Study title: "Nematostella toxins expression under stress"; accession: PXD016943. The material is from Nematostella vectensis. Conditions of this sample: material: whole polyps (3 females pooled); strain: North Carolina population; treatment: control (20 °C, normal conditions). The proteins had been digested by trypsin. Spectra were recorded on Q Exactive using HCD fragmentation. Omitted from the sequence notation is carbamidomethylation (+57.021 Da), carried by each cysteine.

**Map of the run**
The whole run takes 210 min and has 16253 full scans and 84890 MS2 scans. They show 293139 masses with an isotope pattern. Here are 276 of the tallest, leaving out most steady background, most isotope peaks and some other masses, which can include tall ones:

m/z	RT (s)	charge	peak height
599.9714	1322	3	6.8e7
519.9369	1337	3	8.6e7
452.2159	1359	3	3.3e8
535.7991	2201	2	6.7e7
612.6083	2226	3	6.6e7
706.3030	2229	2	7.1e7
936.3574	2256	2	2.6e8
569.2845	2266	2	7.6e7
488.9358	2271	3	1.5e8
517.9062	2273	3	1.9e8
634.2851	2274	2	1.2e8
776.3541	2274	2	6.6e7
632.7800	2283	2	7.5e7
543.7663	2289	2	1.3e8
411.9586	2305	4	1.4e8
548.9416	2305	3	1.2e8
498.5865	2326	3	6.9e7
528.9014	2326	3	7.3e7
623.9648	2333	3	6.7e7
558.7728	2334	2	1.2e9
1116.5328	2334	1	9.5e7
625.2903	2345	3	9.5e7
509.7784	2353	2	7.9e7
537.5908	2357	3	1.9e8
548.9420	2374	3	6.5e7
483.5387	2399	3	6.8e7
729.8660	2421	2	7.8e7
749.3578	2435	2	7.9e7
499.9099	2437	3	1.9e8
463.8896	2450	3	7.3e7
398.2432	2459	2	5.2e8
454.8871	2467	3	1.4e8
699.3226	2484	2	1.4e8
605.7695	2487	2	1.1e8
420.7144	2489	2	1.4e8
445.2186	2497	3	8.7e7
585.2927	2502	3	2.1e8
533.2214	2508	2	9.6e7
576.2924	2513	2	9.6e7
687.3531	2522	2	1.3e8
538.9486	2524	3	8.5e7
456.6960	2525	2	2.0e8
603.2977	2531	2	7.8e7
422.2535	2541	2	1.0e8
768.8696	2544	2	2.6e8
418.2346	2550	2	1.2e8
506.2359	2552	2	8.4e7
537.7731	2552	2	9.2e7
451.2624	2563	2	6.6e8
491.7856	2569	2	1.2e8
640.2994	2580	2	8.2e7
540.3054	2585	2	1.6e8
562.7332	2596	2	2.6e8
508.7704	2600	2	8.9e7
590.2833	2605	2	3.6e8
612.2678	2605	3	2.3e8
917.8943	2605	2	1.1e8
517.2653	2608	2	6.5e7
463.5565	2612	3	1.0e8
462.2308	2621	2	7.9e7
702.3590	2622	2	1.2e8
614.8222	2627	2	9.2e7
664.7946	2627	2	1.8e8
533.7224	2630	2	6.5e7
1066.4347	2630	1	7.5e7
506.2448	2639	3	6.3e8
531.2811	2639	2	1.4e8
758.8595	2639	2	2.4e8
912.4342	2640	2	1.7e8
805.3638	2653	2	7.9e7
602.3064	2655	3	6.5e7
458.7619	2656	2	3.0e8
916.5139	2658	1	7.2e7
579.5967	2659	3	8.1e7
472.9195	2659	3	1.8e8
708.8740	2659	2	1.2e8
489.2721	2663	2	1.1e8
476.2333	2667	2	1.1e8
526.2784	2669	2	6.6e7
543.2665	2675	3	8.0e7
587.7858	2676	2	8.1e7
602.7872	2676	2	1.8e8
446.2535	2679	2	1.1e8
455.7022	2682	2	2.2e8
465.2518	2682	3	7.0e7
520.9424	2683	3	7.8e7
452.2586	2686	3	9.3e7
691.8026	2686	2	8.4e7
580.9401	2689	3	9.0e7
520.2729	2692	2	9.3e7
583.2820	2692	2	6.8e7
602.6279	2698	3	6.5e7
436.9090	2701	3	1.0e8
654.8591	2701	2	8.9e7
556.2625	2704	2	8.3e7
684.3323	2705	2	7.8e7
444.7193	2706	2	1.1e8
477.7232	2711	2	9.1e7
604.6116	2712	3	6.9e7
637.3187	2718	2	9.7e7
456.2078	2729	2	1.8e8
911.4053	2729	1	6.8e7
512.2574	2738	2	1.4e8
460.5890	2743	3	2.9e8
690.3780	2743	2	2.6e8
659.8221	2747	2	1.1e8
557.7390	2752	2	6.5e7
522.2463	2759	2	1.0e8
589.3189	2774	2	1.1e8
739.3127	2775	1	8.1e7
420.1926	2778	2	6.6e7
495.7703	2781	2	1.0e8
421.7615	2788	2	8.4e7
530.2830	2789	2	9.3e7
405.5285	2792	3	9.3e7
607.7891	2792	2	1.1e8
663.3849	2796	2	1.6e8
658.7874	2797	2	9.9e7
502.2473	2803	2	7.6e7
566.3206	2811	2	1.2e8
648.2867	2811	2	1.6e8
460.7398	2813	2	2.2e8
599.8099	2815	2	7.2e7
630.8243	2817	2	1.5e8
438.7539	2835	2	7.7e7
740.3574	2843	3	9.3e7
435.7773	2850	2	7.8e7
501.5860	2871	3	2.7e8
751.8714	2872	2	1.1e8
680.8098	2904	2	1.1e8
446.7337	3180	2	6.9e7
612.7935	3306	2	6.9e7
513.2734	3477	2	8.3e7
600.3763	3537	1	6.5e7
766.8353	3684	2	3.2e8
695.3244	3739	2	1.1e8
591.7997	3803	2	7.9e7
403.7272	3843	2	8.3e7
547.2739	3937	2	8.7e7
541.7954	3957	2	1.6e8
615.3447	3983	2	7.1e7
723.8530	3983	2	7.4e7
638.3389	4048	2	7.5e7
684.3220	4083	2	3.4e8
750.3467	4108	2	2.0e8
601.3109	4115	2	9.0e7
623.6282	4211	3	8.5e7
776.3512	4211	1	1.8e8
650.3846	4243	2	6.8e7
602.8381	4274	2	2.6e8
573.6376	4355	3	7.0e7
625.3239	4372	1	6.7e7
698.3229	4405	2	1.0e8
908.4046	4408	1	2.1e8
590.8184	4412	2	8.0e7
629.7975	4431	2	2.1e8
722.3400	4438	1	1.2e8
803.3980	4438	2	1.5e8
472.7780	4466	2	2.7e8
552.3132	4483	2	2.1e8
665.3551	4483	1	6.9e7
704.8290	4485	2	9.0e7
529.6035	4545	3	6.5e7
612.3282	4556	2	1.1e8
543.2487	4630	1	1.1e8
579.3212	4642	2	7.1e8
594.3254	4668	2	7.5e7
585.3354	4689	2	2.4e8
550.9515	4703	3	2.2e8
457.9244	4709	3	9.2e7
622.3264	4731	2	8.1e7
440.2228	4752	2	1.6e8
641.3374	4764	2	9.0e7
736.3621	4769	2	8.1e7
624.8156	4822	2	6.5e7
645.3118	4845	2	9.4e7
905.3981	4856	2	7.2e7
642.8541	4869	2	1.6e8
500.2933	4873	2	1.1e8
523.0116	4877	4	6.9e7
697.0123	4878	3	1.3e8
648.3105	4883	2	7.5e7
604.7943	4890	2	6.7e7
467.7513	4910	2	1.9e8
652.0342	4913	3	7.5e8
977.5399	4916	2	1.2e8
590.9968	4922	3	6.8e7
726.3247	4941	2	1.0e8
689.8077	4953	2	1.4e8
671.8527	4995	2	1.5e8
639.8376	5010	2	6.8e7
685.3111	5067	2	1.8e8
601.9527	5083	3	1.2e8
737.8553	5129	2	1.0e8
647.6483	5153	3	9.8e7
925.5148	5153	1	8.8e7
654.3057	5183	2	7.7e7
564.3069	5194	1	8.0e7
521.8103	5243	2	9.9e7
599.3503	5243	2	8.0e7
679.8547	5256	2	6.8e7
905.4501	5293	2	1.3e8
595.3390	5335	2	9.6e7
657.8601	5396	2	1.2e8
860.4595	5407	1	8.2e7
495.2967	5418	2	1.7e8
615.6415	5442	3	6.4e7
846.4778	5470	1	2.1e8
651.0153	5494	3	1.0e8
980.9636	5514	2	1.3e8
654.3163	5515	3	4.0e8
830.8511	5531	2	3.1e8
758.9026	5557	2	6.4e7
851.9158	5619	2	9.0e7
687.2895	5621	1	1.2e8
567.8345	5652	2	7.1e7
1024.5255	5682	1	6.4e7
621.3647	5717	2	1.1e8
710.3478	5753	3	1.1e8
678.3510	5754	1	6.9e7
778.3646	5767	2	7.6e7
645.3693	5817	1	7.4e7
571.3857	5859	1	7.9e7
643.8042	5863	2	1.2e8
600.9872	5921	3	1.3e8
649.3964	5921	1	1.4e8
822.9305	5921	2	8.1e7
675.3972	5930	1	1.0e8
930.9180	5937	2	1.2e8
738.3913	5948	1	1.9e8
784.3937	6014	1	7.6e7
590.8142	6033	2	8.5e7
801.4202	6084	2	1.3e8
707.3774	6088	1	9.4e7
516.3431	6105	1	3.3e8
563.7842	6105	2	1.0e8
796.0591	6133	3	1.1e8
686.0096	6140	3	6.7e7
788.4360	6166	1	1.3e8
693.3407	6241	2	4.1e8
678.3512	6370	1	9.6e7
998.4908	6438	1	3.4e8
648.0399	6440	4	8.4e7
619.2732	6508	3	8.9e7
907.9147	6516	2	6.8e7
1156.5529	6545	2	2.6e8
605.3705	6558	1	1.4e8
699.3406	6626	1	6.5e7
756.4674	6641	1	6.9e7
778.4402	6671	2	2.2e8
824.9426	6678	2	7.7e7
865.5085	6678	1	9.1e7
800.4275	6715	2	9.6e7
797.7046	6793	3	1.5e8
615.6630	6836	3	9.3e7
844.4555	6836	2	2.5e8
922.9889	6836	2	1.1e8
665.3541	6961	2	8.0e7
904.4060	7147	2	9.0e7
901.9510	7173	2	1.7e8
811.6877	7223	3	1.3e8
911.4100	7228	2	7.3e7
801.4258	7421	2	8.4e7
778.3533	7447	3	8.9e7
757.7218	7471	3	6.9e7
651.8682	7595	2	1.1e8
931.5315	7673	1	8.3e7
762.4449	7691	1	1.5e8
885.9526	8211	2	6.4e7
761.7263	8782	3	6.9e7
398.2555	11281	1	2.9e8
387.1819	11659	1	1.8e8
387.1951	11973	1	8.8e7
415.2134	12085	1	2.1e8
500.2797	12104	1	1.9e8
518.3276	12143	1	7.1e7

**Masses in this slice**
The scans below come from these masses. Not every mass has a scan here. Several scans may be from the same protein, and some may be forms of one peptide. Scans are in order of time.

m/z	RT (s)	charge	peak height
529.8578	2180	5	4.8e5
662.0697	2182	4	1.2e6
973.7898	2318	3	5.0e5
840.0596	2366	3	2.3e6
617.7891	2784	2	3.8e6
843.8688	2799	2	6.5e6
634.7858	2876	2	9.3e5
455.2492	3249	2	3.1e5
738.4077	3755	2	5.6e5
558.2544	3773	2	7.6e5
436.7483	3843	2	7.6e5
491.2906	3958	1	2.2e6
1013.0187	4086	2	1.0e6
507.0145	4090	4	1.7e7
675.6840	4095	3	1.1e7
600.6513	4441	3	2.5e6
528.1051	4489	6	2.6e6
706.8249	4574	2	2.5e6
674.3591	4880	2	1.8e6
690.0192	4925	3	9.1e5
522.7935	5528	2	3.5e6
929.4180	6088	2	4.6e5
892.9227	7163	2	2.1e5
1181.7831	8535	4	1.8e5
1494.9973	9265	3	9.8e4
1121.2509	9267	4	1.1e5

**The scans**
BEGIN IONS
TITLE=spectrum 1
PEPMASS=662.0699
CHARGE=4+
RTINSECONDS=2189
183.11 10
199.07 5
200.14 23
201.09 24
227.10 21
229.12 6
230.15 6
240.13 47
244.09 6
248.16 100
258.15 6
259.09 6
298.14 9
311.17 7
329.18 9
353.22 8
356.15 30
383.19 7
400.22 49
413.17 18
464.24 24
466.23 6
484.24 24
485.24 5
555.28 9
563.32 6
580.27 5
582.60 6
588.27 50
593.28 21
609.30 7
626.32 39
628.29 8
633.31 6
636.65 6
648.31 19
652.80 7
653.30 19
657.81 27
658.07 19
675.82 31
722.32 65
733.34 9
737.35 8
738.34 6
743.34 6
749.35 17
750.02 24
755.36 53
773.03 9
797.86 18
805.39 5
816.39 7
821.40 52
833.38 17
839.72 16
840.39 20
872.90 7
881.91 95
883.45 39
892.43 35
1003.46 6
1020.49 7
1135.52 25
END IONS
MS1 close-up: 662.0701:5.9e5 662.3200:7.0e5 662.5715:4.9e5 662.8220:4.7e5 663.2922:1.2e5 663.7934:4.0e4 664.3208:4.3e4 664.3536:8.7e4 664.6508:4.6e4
Peak annotations: [(248.16, "y2"), (464.24, "y4"), (593.28, "y5"), (722.32, "y6"), (821.40, "y7"), (892.43, "y8"), (1020.49, "y9"), (1135.52, "y10"), (675.82, "y12^2"), (733.34, "y13^2"), (797.86, "y14^2"), (833.38, "y15^2"), (881.91, "y16^2"), (588.27, "y16^3"), (749.35, "y20^3"), (773.03, "y21^3"), (839.72, "y23^3"), (200.14, "b2"), (329.18, "b3"), (400.22, "b4"), (626.32, "b6"), (755.36, "b7"), (883.45, "b8"), (648.31, "b12^2"), (230.15, "y2-18"), (1003.46, "y9-17"), (872.90, "y16-18^2"), (183.11, "b2-17"), (311.17, "b3-18"), (383.19, "b4-17"), (240.13, "b5-18^2"), (609.30, "b6-17"), (737.35, "b7-18"), (738.34, "b7-17"), (657.81, "precursor-17^4"), (201.09, "internal AE"), (227.10, "internal PE"), (229.12, "internal VE"), (244.09, "internal DQ"), (258.15, "internal EK"), (259.09, "internal EE"), (298.14, "internal EAP"), (356.15, "internal PEE"), (413.17, "internal PAED"), (484.24, "internal PEEK"), (628.29, "internal PAEDSK"), (658.07, "precursor-17^4 iso1")]
Candidate: KAEAPEEKPAEDSKDQAVEESETK (secure)
From: Uncharacterized protein (NEMVEDRAFT_v1g248322, A7T099)

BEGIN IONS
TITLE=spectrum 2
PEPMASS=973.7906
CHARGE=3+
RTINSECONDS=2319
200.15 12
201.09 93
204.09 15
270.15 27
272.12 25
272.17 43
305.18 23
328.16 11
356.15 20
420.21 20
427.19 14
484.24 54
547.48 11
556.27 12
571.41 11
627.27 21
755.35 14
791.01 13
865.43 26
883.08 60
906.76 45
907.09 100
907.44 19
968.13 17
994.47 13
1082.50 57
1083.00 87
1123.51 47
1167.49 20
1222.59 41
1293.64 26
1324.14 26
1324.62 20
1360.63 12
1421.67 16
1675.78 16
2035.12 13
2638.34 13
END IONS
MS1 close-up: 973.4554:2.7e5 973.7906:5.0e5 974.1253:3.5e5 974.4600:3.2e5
Peak annotations: [(305.18, "y3"), (420.21, "y4"), (865.43, "y8"), (994.47, "y9"), (1123.51, "y10"), (1222.59, "y11"), (1293.64, "y12"), (1421.67, "y13"), (1082.50, "y20^2"), (1324.14, "y24^2"), (883.08, "y24^3"), (906.76, "y25^3"), (201.09, "b2"), (272.12, "b3"), (627.27, "b6"), (755.35, "b7"), (356.15, "internal PEE"), (427.19, "internal EAPE"), (484.24, "internal PEEK"), (907.09, "y25^3 iso1"), (1083.00, "y20^2 iso1")]
Candidate: AEAPEEKPAEDSKDQAVEESETKDASK via the M+1 peak (probable)
From: Uncharacterized protein (NEMVEDRAFT_v1g248322, A7T099)

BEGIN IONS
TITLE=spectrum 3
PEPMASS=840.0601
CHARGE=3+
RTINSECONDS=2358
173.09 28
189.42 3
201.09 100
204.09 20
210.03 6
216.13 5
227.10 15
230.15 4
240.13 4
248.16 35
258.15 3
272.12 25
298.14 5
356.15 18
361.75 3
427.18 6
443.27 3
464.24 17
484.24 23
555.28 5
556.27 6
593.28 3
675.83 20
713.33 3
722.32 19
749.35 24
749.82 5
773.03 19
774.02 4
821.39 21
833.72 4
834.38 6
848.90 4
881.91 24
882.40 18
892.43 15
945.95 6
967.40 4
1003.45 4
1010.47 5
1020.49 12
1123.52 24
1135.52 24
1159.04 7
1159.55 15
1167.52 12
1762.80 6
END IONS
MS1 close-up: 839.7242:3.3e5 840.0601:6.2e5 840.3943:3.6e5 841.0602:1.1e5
Peak annotations: [(248.16, "y2"), (464.24, "y4"), (593.28, "y5"), (722.32, "y6"), (821.39, "y7"), (892.43, "y8"), (1020.49, "y9"), (1135.52, "y10"), (675.83, "y12^2"), (1762.80, "y16"), (945.95, "y17^2"), (1010.47, "y18^2"), (1123.52, "y20^2"), (749.35, "y20^3"), (1159.04, "y21^2"), (773.03, "y21^3"), (201.09, "b2"), (272.12, "b3"), (1167.52, "b11"), (230.15, "y2-18"), (1003.45, "y9-17"), (173.09, "a2"), (833.72, "precursor-18^3"), (216.13, "internal SK"), (227.10, "internal PE"), (240.13, "internal EK-18"), (258.15, "internal EK"), (298.14, "internal EAP"), (356.15, "internal PEE"), (427.18, "internal EAPE"), (484.24, "internal PEEK"), (1159.55, "y21^2 iso1")]
Candidate: AEAPEEKPAEDSKDQAVEESETK via the M+1 peak (secure)
From: Uncharacterized protein (NEMVEDRAFT_v1g248322, A7T099)

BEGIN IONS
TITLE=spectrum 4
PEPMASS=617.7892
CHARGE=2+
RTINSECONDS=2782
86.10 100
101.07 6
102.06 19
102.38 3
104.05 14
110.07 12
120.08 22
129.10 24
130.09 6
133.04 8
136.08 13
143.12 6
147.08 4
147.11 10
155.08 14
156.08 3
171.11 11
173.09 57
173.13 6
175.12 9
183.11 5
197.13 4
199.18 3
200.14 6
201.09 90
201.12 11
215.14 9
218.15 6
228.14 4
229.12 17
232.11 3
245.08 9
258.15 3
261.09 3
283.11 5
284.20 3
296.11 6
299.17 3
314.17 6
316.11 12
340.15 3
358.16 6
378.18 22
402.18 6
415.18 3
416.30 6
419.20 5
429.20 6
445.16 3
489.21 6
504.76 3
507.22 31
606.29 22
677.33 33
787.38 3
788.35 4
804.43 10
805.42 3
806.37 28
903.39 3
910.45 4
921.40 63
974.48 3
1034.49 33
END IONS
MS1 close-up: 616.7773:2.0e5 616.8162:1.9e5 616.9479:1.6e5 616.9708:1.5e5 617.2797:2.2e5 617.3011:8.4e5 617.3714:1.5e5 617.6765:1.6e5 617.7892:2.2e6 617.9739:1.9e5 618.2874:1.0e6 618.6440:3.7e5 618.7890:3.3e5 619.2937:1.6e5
Peak annotations: [(147.11, "y1"), (218.15, "y2"), (378.18, "y3"), (507.22, "y4"), (606.29, "y5"), (677.33, "y6"), (806.37, "y7"), (921.40, "y8"), (1034.49, "y9"), (201.09, "b2"), (314.17, "b3"), (429.20, "b4"), (129.10, "y1-18"), (130.09, "y1-17"), (200.14, "y2-18"), (201.12, "y2-17"), (489.21, "y4-18"), (903.39, "y8-18"), (173.09, "a2"), (143.12, "internal AV-28"), (171.11, "internal AV"), (229.12, "internal ID"), (245.08, "internal DE"), (316.11, "internal DEA"), (340.15, "internal EID-18"), (358.16, "internal EID"), (415.18, "internal DEAV"), (86.10, "immonium L/I"), (102.06, "immonium E"), (133.04, "immonium C(cam)")]
Candidate: AEIDEAVECAK (secure)
From: Pyruvate dehydrogenase E1 component subunit alpha (NEMVEDRAFT_v1g233533, A7SRY1)

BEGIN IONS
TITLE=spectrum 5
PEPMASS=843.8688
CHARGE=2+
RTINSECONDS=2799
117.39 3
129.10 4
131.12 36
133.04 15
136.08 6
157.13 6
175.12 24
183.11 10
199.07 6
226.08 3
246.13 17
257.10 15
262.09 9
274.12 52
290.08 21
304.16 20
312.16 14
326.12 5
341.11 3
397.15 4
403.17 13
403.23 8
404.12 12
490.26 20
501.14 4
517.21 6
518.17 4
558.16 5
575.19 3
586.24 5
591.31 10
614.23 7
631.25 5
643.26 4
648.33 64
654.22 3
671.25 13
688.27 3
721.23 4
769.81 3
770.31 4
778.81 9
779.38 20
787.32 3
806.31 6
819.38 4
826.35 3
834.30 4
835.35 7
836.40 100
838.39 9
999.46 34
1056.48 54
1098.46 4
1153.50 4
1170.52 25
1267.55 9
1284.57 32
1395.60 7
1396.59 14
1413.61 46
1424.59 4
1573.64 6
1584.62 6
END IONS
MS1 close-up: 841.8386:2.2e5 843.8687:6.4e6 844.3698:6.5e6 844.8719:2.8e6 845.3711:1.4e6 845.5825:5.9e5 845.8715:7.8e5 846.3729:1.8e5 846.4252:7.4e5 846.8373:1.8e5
Peak annotations: [(175.12, "y1"), (304.16, "y2"), (403.23, "y3"), (490.26, "y4"), (591.31, "y5"), (648.33, "y6"), (779.38, "y7"), (836.40, "y8"), (999.46, "y9"), (1056.48, "y10"), (1170.52, "y11"), (1284.57, "y12"), (1413.61, "y13"), (1573.64, "y14"), (787.32, "y14^2"), (274.12, "b2"), (403.17, "b3"), (517.21, "b4"), (688.27, "b6"), (1153.50, "y11-17"), (1267.55, "y12-17"), (1395.60, "y13-18"), (1396.59, "y13-17"), (778.81, "y14-17^2"), (614.23, "b5-17"), (671.25, "b6-17"), (834.30, "b7-17"), (246.13, "a2"), (262.09, "internal CE-28"), (290.08, "internal CE"), (404.12, "internal CEN"), (518.17, "internal CENN"), (133.04, "immonium C(cam)"), (136.08, "immonium Y")]
Candidate: ICENNGYGMGTSVER (secure)
From: Pyruvate dehydrogenase E1 component subunit alpha (NEMVEDRAFT_v1g233533, A7SRY1)

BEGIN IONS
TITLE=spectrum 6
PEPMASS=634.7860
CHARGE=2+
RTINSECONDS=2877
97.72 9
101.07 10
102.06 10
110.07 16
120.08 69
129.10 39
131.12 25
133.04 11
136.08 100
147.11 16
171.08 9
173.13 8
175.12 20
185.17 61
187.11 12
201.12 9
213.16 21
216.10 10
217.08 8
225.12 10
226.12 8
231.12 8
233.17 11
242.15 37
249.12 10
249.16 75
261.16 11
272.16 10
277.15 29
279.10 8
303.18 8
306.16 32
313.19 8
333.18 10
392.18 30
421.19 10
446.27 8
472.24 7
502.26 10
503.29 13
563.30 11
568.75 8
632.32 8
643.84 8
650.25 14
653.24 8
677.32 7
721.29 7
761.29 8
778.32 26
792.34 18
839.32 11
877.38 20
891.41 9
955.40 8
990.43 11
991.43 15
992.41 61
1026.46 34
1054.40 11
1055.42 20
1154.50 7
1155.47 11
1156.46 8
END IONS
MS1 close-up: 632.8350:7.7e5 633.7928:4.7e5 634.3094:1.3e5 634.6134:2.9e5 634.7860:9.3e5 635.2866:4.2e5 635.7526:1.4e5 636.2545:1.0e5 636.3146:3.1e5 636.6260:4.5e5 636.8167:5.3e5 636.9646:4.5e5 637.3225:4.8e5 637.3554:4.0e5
Peak annotations: [(175.12, "y1"), (306.16, "y2"), (421.19, "y3"), (650.25, "y5"), (778.32, "y6"), (877.38, "y7"), (992.41, "y8"), (1155.47, "y9"), (277.15, "b2"), (392.18, "b3"), (761.29, "y6-17"), (249.16, "a2"), (101.07, "immonium Q"), (136.08, "immonium Y")]
Candidate: LYDVQNDDMR (secure)
From: Mitotic checkpoint protein BUB3 (NEMVEDRAFT_v1g226653, A7RYP7)

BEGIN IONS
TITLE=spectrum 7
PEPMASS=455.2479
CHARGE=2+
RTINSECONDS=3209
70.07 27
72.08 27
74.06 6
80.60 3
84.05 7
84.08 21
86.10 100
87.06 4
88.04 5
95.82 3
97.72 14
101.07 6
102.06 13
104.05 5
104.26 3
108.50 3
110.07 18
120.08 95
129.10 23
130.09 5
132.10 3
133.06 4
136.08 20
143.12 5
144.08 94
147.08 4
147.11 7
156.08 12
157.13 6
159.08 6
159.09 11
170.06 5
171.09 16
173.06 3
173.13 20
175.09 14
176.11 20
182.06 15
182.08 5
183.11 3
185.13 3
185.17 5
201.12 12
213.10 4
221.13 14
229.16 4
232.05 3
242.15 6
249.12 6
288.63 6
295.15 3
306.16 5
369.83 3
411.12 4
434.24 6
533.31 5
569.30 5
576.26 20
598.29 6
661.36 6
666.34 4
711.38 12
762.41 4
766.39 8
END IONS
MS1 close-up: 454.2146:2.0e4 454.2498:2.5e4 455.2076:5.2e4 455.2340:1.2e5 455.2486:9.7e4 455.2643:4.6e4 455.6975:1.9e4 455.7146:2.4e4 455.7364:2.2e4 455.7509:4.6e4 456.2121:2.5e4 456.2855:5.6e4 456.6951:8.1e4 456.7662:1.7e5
Peak annotations: [(147.11, "y1"), (434.24, "y3"), (533.31, "y4"), (661.36, "y5"), (762.41, "y6"), (249.12, "b2"), (129.10, "y1-18"), (130.09, "y1-17"), (221.13, "a2"), (72.08, "immonium V"), (74.06, "immonium T"), (84.05, "immonium Q-17"), (84.08, "immonium K-17"), (101.07, "immonium Q"), (120.08, "immonium F"), (159.09, "immonium W")]
Candidate: FTQVTWK (favoured)
From: SCP domain-containing protein (NEMVEDRAFT_v1g207413, A7S661), if the peptide is right

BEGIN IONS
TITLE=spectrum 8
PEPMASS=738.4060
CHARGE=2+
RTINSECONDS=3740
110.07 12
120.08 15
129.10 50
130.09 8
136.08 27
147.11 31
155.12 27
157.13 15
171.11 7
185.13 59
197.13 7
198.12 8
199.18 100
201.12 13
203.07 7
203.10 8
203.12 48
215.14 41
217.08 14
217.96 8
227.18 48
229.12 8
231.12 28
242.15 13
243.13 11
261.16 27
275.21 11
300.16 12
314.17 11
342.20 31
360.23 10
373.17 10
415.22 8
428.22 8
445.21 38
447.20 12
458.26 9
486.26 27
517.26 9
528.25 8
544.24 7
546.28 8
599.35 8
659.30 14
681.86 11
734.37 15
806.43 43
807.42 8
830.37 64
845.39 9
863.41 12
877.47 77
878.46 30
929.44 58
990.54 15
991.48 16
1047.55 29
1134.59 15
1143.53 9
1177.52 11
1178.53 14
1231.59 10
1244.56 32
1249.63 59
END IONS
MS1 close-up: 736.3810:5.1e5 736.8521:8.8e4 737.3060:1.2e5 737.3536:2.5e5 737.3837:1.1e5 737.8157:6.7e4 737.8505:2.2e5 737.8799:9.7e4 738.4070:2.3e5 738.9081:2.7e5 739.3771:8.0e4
Peak annotations: [(147.11, "y1"), (275.21, "y2"), (806.43, "y7"), (877.47, "y8"), (990.54, "y9"), (1249.63, "y12"), (681.86, "y13^2"), (227.18, "b2"), (342.20, "b3"), (486.26, "b5"), (129.10, "y1-18"), (130.09, "y1-17"), (199.18, "a2"), (242.15, "internal GLA"), (373.17, "internal LDSG")]
Candidate: LLDSGLASTDDIKK (secure)
From: Pyruvate dehydrogenase E1 component subunit alpha (NEMVEDRAFT_v1g233533, A7SRY1)

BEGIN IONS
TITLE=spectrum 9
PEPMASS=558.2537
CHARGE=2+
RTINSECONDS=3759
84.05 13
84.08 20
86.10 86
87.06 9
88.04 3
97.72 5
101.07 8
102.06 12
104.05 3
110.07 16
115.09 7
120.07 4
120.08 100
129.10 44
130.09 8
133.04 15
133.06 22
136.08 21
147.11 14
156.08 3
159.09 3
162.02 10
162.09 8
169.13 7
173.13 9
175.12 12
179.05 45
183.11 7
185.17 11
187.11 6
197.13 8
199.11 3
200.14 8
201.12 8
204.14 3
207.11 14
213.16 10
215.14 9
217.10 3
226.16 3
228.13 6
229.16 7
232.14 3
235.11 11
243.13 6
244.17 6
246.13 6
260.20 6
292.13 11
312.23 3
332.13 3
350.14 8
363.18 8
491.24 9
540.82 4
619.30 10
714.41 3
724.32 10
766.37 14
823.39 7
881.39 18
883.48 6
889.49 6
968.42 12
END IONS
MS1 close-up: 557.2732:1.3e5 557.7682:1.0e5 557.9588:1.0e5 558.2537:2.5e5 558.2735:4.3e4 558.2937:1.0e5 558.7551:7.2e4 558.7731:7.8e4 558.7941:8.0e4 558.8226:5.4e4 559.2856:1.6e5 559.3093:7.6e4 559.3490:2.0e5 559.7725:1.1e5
Peak annotations: [(175.12, "y1"), (232.14, "y2"), (363.18, "y3"), (491.24, "y4"), (246.13, "y4^2"), (619.30, "y5"), (766.37, "y6"), (881.39, "y7"), (968.42, "y8"), (235.11, "b2"), (350.14, "b3"), (217.10, "b2-18"), (332.13, "b3-18"), (207.11, "a2"), (84.05, "immonium Q-17"), (88.04, "immonium D"), (101.07, "immonium Q"), (104.05, "immonium M"), (120.08, "immonium F")]
Candidate: FSDFQQMGR (secure)
From: Tr-type G domain-containing protein (NEMVEDRAFT_v1g85083, A7RKR5)

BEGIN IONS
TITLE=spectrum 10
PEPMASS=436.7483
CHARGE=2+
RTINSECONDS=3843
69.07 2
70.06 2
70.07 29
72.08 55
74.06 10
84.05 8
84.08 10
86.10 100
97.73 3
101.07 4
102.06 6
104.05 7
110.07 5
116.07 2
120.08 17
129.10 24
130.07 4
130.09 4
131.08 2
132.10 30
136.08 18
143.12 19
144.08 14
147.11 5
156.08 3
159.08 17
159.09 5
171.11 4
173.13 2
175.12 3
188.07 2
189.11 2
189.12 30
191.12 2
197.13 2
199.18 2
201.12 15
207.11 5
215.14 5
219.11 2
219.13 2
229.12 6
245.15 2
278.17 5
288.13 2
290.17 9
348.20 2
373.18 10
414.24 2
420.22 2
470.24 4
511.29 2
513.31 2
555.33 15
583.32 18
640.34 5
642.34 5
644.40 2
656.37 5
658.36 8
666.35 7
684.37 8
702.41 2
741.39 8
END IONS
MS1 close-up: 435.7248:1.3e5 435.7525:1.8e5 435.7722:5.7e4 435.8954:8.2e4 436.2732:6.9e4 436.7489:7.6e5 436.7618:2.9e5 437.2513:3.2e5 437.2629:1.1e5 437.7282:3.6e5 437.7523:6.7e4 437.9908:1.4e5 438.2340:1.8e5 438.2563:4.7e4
Peak annotations: [(132.10, "y1"), (189.12, "y2"), (290.17, "y3"), (373.18, "b3"), (470.24, "b4"), (583.32, "b5"), (684.37, "b6"), (741.39, "b7"), (171.11, "y2-18"), (666.35, "b6-18"), (74.06, "a1"), (555.33, "a5"), (131.08, "internal TG-28"), (159.08, "internal TG"), (197.13, "internal IT-18"), (215.14, "internal IT"), (70.07, "immonium P"), (86.10, "immonium L/I")]
Candidate: TRDPITGL (probable)
From: Pyruvate dehydrogenase E1 component subunit alpha (NEMVEDRAFT_v1g233533, A7SRY1)

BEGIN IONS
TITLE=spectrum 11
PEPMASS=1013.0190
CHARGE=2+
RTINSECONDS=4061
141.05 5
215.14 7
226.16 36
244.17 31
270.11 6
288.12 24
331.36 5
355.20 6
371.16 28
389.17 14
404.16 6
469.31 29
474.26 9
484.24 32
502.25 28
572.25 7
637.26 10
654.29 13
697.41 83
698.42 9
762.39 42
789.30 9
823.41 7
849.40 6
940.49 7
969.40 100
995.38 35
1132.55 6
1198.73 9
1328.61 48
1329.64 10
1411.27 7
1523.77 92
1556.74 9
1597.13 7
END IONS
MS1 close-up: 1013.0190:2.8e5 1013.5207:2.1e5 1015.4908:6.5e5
Peak annotations: [(244.17, "y2"), (469.31, "y4"), (697.41, "y6"), (1523.77, "y13"), (762.39, "y13^2"), (288.12, "b3"), (389.17, "b4"), (502.25, "b5"), (1328.61, "b12"), (1556.74, "b14"), (226.16, "y2-18"), (270.11, "b3-18"), (371.16, "b4-18"), (484.24, "b5-18"), (823.41, "b8-18"), (474.26, "a5"), (215.14, "internal TL")]
Candidate: TGETLPEIEDKDPMPKPK (probable)
From: Uncharacterized protein (NEMVEDRAFT_v1g248322, A7T099)

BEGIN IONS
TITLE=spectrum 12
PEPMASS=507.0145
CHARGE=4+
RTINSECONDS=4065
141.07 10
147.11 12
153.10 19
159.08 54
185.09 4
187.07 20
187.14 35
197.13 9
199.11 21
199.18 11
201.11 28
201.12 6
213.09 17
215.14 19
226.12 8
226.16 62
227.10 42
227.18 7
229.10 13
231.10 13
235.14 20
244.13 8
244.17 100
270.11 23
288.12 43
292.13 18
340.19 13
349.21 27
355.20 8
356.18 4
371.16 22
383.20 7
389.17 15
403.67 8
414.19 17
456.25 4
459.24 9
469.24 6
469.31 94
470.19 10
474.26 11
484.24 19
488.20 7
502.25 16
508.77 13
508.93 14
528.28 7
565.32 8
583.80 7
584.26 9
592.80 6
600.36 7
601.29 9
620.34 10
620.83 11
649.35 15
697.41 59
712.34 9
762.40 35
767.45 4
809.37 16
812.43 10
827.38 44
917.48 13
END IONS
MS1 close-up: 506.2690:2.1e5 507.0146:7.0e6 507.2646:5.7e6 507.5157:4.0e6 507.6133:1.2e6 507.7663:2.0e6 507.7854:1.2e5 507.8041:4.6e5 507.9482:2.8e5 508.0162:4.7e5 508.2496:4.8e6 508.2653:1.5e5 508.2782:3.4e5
Same neutral mass as scan 11, in a different charge state and at about the same time. The peaks in common include scan 11's b3, b4, b5, y2, y4, y6 and y13^2.
Peak annotations: [(147.11, "y1"), (244.17, "y2"), (469.31, "y4"), (600.36, "y5"), (697.41, "y6"), (349.21, "y6^2"), (812.43, "y7"), (528.28, "y9^2"), (592.80, "y10^2"), (649.35, "y11^2"), (762.40, "y13^2"), (159.08, "b2"), (288.12, "b3"), (389.17, "b4"), (502.25, "b5"), (226.16, "y2-18"), (583.80, "y10-18^2"), (141.07, "b2-18"), (270.11, "b3-18"), (371.16, "b4-18"), (484.24, "b5-18"), (474.26, "a5"), (185.09, "internal DP-28"), (187.07, "internal GE"), (187.14, "internal TL-28"), (197.13, "internal TL-18"), (199.11, "internal PE-28"), (201.11, "internal PM-28"), (213.09, "internal DP"), (215.14, "internal TL"), (227.10, "internal PE"), (229.10, "internal PM"), (231.10, "internal ET"), (244.13, "internal DK"), (340.19, "internal LPE"), (488.20, "internal EDKD"), (584.26, "internal PEIED")]
Candidate: TGETLPEIEDKDPMPKPK (secure)
From: Uncharacterized protein (NEMVEDRAFT_v1g248322, A7T099)

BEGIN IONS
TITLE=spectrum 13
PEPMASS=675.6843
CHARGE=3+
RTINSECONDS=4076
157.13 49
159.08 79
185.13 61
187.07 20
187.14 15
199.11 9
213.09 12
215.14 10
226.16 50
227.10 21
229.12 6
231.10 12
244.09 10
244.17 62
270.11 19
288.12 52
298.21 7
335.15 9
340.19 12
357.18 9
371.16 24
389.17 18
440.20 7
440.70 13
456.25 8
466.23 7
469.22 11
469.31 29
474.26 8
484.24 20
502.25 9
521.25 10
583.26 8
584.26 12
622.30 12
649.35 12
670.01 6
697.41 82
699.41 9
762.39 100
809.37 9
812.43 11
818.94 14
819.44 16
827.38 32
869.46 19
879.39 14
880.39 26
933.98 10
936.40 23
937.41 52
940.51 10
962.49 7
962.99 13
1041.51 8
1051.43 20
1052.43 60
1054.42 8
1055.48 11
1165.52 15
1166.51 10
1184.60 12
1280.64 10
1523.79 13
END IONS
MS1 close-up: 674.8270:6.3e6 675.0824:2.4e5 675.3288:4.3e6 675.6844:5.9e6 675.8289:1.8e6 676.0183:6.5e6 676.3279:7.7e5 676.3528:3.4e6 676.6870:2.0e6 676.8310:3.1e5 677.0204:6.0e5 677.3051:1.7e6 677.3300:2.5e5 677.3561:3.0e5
The same neutral mass as scan 12, at another charge and at about the same time. The peaks in common include scan 12's b4, b5, y2, y4, y6, y7, y11^2 and y13^2.
Peak annotations: [(244.17, "y2"), (469.31, "y4"), (697.41, "y6"), (812.43, "y7"), (1184.60, "y10"), (649.35, "y11^2"), (1523.79, "y13"), (762.39, "y13^2"), (818.94, "y14^2"), (869.46, "y15^2"), (933.98, "y16^2"), (962.49, "y17^2"), (159.08, "b2"), (288.12, "b3"), (389.17, "b4"), (502.25, "b5"), (827.38, "b15^2"), (226.16, "y2-18"), (270.11, "b3-18"), (371.16, "b4-18"), (484.24, "b5-18"), (474.26, "a5"), (670.01, "precursor-17^3"), (187.07, "internal GE"), (187.14, "internal TL-28"), (199.11, "internal PE-28"), (213.09, "internal DP"), (215.14, "internal TL"), (227.10, "internal PE"), (231.10, "internal ET"), (340.19, "internal LPE"), (584.26, "internal PEIED"), (819.44, "y14^2 iso1"), (962.99, "y17^2 iso1")]
Candidate: TGETLPEIEDKDPMPKPK (secure)
From: Uncharacterized protein (NEMVEDRAFT_v1g248322, A7T099)

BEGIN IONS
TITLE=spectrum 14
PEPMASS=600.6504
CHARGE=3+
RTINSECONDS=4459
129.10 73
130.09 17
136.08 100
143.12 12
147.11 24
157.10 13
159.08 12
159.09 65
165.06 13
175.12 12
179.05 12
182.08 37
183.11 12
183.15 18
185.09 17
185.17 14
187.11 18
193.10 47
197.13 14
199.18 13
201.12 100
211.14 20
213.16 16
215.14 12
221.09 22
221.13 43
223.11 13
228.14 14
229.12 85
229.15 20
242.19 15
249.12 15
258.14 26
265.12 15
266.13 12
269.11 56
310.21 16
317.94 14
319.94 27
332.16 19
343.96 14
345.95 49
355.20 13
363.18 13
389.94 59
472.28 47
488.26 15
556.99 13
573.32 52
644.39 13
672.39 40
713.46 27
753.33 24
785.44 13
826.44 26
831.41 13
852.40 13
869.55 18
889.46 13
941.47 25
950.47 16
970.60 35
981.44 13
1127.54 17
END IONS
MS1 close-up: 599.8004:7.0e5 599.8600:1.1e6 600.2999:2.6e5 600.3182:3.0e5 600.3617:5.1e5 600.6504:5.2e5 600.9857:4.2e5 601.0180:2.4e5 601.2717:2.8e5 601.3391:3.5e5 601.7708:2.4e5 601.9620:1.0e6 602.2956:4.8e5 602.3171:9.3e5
Peak annotations: [(147.11, "y1"), (826.44, "y8"), (941.47, "y9"), (1127.54, "y10"), (266.13, "b3"), (363.18, "b4"), (573.32, "b6"), (672.39, "b7"), (129.10, "y1-18"), (130.09, "y1-17"), (201.12, "y2-17"), (644.39, "a7"), (310.21, "internal PLV"), (159.09, "immonium W")]
Candidate: HGAPPLVWDGTLEAHAK via the M+1 peak (secure)
From: SCP domain-containing protein (NEMVEDRAFT_v1g207413, A7S661)

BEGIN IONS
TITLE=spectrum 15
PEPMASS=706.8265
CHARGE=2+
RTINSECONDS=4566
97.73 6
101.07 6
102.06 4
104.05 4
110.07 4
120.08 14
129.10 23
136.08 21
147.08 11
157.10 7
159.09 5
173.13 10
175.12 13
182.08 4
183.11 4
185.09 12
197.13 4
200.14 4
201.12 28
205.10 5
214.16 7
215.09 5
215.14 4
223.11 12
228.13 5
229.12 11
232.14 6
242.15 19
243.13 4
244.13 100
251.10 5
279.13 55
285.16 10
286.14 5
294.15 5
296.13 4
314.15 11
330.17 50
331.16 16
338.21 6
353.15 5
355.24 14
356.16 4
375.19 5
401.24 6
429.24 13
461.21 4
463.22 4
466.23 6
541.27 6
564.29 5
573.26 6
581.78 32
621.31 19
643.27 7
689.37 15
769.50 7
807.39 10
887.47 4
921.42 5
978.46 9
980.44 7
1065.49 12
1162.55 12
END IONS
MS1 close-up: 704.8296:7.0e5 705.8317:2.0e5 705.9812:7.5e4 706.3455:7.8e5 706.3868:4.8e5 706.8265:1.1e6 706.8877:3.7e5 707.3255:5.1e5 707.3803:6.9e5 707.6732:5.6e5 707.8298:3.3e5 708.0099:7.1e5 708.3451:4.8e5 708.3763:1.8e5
Peak annotations: [(175.12, "y1"), (232.14, "y2"), (564.29, "y5"), (621.31, "y6"), (807.39, "y7"), (978.46, "y9"), (1065.49, "y10"), (1162.55, "y11"), (581.78, "y11^2"), (251.10, "b2"), (573.26, "y11-17^2"), (223.11, "a2"), (356.16, "internal PSGN"), (101.07, "immonium Q"), (120.08, "immonium F"), (136.08, "immonium Y"), (159.09, "immonium W")]
Candidate: YSPSGNWGGQFGR (secure)
From: SCP domain-containing protein (NEMVEDRAFT_v1g207413, A7S661)

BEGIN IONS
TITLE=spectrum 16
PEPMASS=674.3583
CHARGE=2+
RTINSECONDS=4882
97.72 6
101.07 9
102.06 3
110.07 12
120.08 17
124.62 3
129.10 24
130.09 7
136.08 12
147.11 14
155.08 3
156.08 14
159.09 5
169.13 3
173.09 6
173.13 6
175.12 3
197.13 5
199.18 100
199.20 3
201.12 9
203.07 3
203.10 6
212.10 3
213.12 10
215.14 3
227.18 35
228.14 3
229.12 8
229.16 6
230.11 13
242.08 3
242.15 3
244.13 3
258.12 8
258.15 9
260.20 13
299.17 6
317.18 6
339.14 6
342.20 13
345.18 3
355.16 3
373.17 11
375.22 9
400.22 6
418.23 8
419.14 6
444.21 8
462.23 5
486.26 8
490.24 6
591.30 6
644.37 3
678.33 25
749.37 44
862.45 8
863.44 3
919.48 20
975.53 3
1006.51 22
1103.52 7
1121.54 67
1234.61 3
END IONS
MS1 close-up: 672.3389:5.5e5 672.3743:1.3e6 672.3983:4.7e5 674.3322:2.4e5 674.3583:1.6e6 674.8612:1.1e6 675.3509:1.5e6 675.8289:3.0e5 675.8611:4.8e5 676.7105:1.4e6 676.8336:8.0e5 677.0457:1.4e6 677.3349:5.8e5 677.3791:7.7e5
Compared with scan 8, this peptide measures about 128.10 Da lighter. Recurring here: scan 8's b2, b3, b5 and y1. Shifted by that mass: that scan's y7 to 678.33 (y6 here), y8 to 749.37 (y7 here), y9 to 862.45 (y8 here), y12 to 1121.54 (y11 here).
Peak annotations: [(147.11, "y1"), (260.20, "y2"), (375.22, "y3"), (591.30, "y5"), (678.33, "y6"), (749.37, "y7"), (862.45, "y8"), (919.48, "y9"), (1006.51, "y10"), (1121.54, "y11"), (1234.61, "y12"), (227.18, "b2"), (342.20, "b3"), (486.26, "b5"), (129.10, "y1-18"), (130.09, "y1-17"), (1103.52, "y11-18"), (199.18, "a2"), (201.12, "internal LD-28"), (203.07, "internal DS"), (229.12, "internal LD"), (242.15, "internal GLA"), (258.15, "internal SGL"), (373.17, "internal LDSG"), (419.14, "internal STDD")]
Candidate: LLDSGLASTDDIK (secure)
From: Pyruvate dehydrogenase E1 component subunit alpha (NEMVEDRAFT_v1g233533, A7SRY1)

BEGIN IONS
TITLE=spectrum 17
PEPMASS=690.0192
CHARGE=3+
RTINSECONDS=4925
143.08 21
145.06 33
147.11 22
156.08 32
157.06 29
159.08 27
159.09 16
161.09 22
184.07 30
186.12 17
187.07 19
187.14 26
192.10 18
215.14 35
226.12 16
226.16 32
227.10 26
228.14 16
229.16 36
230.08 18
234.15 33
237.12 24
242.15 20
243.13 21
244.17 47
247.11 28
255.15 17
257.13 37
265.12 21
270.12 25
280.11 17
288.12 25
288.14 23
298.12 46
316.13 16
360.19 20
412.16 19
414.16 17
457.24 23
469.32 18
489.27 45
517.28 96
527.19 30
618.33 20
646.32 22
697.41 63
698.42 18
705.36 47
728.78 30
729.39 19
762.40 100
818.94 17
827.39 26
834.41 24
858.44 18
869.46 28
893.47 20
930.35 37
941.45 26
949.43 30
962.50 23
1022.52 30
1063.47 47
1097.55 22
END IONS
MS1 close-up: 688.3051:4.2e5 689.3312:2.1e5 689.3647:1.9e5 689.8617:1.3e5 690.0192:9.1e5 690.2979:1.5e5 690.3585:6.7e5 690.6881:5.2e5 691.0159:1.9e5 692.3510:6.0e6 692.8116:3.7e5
Peak annotations: [(147.11, "y1"), (244.17, "y2"), (469.32, "y4"), (697.41, "y6"), (762.40, "y13^2"), (818.94, "y14^2"), (869.46, "y15^2"), (962.50, "y17^2"), (145.06, "b1"), (226.16, "y2-18"), (705.36, "y12-17^2"), (184.07, "b2-18"), (414.16, "b4-18"), (288.12, "internal GET")]
Candidate: [+43.0058]-TGETLPEIEDKDPMPKPK (outside chance)
From: Uncharacterized protein (NEMVEDRAFT_v1g248322, A7T099), if the peptide is right

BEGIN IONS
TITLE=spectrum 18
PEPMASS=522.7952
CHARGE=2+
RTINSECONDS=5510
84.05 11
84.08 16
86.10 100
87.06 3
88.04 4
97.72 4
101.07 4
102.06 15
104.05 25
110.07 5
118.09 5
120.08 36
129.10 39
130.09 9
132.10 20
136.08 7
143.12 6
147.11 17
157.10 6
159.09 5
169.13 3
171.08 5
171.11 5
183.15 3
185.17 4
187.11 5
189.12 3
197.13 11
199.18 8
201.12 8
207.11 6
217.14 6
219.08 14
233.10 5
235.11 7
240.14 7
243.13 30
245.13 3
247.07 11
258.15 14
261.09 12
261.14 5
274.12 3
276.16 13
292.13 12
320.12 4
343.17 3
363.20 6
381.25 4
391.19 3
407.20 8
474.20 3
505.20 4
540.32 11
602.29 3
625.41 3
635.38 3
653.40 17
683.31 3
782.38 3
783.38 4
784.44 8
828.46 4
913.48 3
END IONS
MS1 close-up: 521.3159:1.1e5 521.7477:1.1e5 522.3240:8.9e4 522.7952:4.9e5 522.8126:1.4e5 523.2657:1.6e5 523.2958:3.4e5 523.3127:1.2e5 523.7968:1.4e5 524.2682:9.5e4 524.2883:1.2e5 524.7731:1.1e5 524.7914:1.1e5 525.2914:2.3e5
Peak annotations: [(132.10, "y1"), (261.14, "y2"), (540.32, "b6"), (653.40, "b7"), (784.44, "b8"), (913.48, "b9"), (243.13, "y2-18"), (635.38, "b7-18"), (625.41, "a7"), (381.25, "internal GPIL"), (84.05, "immonium E-18"), (84.08, "immonium K-17"), (86.10, "immonium L/I"), (102.06, "immonium E"), (104.05, "immonium M")]
Candidate: SGKGPILMEL (uncertain)
From: Pyruvate dehydrogenase E1 component subunit alpha (NEMVEDRAFT_v1g233533, A7SRY1), if the peptide is right

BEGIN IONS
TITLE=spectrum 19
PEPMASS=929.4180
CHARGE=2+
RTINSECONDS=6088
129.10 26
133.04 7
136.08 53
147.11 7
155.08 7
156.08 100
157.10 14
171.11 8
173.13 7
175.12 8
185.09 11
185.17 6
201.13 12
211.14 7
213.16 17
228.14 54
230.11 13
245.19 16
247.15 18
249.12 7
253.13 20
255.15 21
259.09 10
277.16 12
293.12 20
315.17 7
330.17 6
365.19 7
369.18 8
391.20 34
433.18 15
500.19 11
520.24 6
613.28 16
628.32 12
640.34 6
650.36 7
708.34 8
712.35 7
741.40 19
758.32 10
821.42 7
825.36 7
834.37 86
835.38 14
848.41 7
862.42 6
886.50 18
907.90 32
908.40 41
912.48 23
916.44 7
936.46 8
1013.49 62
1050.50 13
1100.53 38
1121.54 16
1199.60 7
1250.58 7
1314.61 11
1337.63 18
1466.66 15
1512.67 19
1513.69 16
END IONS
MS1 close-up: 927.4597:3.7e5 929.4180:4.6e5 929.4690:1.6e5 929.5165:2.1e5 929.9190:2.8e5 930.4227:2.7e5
Peak annotations: [(156.08, "y1"), (253.13, "y2"), (500.19, "y4"), (613.28, "y5"), (712.35, "y6"), (916.44, "y8"), (1013.49, "y9"), (1100.53, "y10"), (1199.60, "y11"), (1314.61, "y12"), (157.10, "b2"), (758.32, "b7"), (129.10, "a2"), (133.04, "immonium C(cam)")]
Candidate: GVEEEDVSPGFVLCSPH (probable)
From: Tr-type G domain-containing protein (NEMVEDRAFT_v1g85083, A7RKR5)

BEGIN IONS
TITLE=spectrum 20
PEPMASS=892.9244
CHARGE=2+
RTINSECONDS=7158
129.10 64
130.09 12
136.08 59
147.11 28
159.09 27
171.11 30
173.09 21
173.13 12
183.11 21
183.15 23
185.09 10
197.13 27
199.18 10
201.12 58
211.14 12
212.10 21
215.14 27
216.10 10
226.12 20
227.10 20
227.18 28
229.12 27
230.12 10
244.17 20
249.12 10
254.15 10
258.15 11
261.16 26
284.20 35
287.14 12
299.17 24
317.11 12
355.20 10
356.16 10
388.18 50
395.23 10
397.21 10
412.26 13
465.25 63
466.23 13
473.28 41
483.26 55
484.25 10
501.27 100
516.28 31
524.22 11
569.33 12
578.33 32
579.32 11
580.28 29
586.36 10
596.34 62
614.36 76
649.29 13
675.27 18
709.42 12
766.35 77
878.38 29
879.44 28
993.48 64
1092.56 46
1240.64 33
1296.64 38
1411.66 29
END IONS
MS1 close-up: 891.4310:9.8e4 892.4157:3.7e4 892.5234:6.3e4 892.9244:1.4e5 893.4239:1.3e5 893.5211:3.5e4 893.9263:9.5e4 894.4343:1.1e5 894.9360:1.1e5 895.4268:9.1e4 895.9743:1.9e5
Peak annotations: [(147.11, "y1"), (261.16, "y2"), (465.25, "y4"), (580.28, "y5"), (766.35, "y6"), (879.44, "y7"), (993.48, "y8"), (1092.56, "y9"), (1296.64, "y11"), (1411.66, "y12"), (173.09, "b2"), (230.12, "b3"), (287.14, "b4"), (129.10, "y1-18"), (130.09, "y1-17"), (212.10, "b3-18"), (356.16, "b5-18"), (675.27, "b8-18"), (216.10, "internal TGG"), (317.11, "internal GGSD"), (159.09, "immonium W")]
Candidate: ATGGSDGFVNIWDGFNK (secure)
From: Mitotic checkpoint protein BUB3 (NEMVEDRAFT_v1g226653, A7RYP7)

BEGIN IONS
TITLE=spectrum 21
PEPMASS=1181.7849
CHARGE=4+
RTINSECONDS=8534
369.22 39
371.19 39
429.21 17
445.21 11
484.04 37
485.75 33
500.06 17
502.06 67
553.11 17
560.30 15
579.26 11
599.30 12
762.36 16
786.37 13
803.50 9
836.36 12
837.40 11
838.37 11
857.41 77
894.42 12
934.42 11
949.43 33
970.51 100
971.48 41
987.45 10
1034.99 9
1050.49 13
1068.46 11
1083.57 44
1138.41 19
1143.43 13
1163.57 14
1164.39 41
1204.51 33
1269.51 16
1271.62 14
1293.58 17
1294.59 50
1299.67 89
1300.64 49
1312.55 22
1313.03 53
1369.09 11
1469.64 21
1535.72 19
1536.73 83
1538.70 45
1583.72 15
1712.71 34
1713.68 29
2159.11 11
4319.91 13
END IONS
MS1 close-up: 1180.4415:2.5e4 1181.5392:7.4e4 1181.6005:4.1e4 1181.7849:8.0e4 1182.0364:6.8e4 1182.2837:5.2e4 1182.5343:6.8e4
Peak annotations: [(369.22, "y3"), (934.42, "y8"), (1469.64, "y12"), (987.45, "y16^2"), (1312.55, "y21^2"), (1369.09, "y22^2"), (1712.71, "y28^2"), (786.37, "b7"), (857.41, "b8"), (429.21, "b8^2"), (970.51, "b9"), (485.75, "b9^2"), (1083.57, "b10"), (1299.67, "b12"), (1050.49, "b19^2"), (949.43, "b17-18^2")]
Candidate: SREGENIAIISEPTCEEALSMWMDEFIDYKDEGYCANPPR via the M+1 peak (probable)
From: SCP domain-containing protein (NEMVEDRAFT_v1g207413, A7S661)

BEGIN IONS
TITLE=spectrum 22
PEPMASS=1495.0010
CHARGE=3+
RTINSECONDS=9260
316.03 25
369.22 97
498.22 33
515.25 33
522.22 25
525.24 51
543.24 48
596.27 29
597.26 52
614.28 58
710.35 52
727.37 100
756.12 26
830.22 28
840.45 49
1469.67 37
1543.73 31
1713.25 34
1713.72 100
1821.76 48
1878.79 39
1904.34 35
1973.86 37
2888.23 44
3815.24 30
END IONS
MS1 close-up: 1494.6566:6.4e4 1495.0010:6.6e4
Peak annotations: [(369.22, "y3"), (1469.67, "y12"), (1973.86, "y16"), (543.24, "b5"), (614.28, "b6"), (727.37, "b7"), (840.45, "b8"), (525.24, "b5-18"), (596.27, "b6-18"), (597.26, "b6-17"), (710.35, "b7-17"), (522.22, "internal DYKD")]
Candidate: EGENIAIISEPTCEEALSMWMDEFIDYKDEGYCANPPR via the M+3 peak (uncertain)
From: SCP domain-containing protein (NEMVEDRAFT_v1g207413, A7S661), if the peptide is right

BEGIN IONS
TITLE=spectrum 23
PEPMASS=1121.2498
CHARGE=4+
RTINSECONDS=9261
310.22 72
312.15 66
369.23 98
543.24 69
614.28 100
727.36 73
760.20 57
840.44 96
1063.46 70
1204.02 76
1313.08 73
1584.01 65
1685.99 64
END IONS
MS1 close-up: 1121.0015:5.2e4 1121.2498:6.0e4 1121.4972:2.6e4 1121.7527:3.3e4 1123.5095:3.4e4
Peak annotations: [(369.23, "y3"), (1063.46, "y9"), (543.24, "b5"), (614.28, "b6"), (727.36, "b7"), (840.44, "b8")]
Candidate: EGENIAIISEPTCEEALSMWMDEFIDYKDEGYCANPPR via the M+2 peak (uncertain)
From: SCP domain-containing protein (NEMVEDRAFT_v1g207413, A7S661), if the peptide is right

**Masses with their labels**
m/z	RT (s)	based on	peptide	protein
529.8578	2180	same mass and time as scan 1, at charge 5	KAEAPEEKPAEDSKDQAVEESETK	Uncharacterized protein (A7T099)
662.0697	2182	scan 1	KAEAPEEKPAEDSKDQAVEESETK	Uncharacterized protein (A7T099)
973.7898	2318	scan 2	AEAPEEKPAEDSKDQAVEESETKDASK via the M+1 peak	Uncharacterized protein (A7T099)
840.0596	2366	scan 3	AEAPEEKPAEDSKDQAVEESETK via the M+1 peak	Uncharacterized protein (A7T099)
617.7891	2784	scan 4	AEIDEAVECAK	Pyruvate dehydrogenase E1 component subunit alpha (A7SRY1)
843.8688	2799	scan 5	ICENNGYGMGTSVER	Pyruvate dehydrogenase E1 component subunit alpha (A7SRY1)
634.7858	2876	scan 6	LYDVQNDDMR	Mitotic checkpoint protein BUB3 (A7RYP7)
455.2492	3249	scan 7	FTQVTWK (uncertain)	SCP domain-containing protein (A7S661), if the peptide is right
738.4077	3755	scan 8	LLDSGLASTDDIKK	Pyruvate dehydrogenase E1 component subunit alpha (A7SRY1)
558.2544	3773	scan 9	FSDFQQMGR	Tr-type G domain-containing protein (A7RKR5)
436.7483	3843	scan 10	TRDPITGL	Pyruvate dehydrogenase E1 component subunit alpha (A7SRY1)
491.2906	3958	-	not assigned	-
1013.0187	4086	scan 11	TGETLPEIEDKDPMPKPK	Uncharacterized protein (A7T099)
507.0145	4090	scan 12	TGETLPEIEDKDPMPKPK	Uncharacterized protein (A7T099)
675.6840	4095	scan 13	TGETLPEIEDKDPMPKPK	Uncharacterized protein (A7T099)
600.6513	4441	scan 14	HGAPPLVWDGTLEAHAK via the M+1 peak	SCP domain-containing protein (A7S661)
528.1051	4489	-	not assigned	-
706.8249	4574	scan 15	YSPSGNWGGQFGR	SCP domain-containing protein (A7S661)
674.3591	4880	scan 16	LLDSGLASTDDIK	Pyruvate dehydrogenase E1 component subunit alpha (A7SRY1)
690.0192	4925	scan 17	[+43.0058]-TGETLPEIEDKDPMPKPK (only a guess)	Uncharacterized protein (A7T099), if the peptide is right
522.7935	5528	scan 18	SGKGPILMEL (uncertain)	Pyruvate dehydrogenase E1 component subunit alpha (A7SRY1), if the peptide is right
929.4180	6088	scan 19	GVEEEDVSPGFVLCSPH	Tr-type G domain-containing protein (A7RKR5)
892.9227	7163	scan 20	ATGGSDGFVNIWDGFNK	Mitotic checkpoint protein BUB3 (A7RYP7)
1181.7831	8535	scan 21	SREGENIAIISEPTCEEALSMWMDEFIDYKDEGYCANPPR via the M+1 peak	SCP domain-containing protein (A7S661)
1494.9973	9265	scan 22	EGENIAIISEPTCEEALSMWMDEFIDYKDEGYCANPPR via the M+3 peak (uncertain)	SCP domain-containing protein (A7S661), if the peptide is right
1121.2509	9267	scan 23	EGENIAIISEPTCEEALSMWMDEFIDYKDEGYCANPPR via the M+2 peak (uncertain)	SCP domain-containing protein (A7S661), if the peptide is right

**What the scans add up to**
- Scans 1, 2, 3, 11, 12 and 13: 4 peptides of Uncharacterized protein (NEMVEDRAFT_v1g248322, A7T099). These scans cover residues 17-44 and 92-109 of its 140 residues. Scan 17 may belong here too.
- Scans 4, 5, 8, 10 and 16: 5 peptides of Pyruvate dehydrogenase E1 component subunit alpha (NEMVEDRAFT_v1g233533, A7SRY1). These scans cover residues 224-238, 316-323, 327-340 and 347-357 of its 394 residues. Scan 18 may belong here too.
- Scans 6 and 20: 2 peptides of Mitotic checkpoint protein BUB3 (NEMVEDRAFT_v1g226653, A7RYP7). These scans cover residues 43-52 and 252-268 of its 326 residues.
- Scans 9 and 19: 2 peptides of Tr-type G domain-containing protein (NEMVEDRAFT_v1g85083, A7RKR5). These scans cover residues 325-341 and 425-433 of its 453 residues.
- Scans 14, 15 and 21: 3 peptides of SCP domain-containing protein (NEMVEDRAFT_v1g207413, A7S661). These scans cover residues 42-58, 79-118 and 151-163 of its 167 residues. Scans 7, 22 and 23 may belong here too.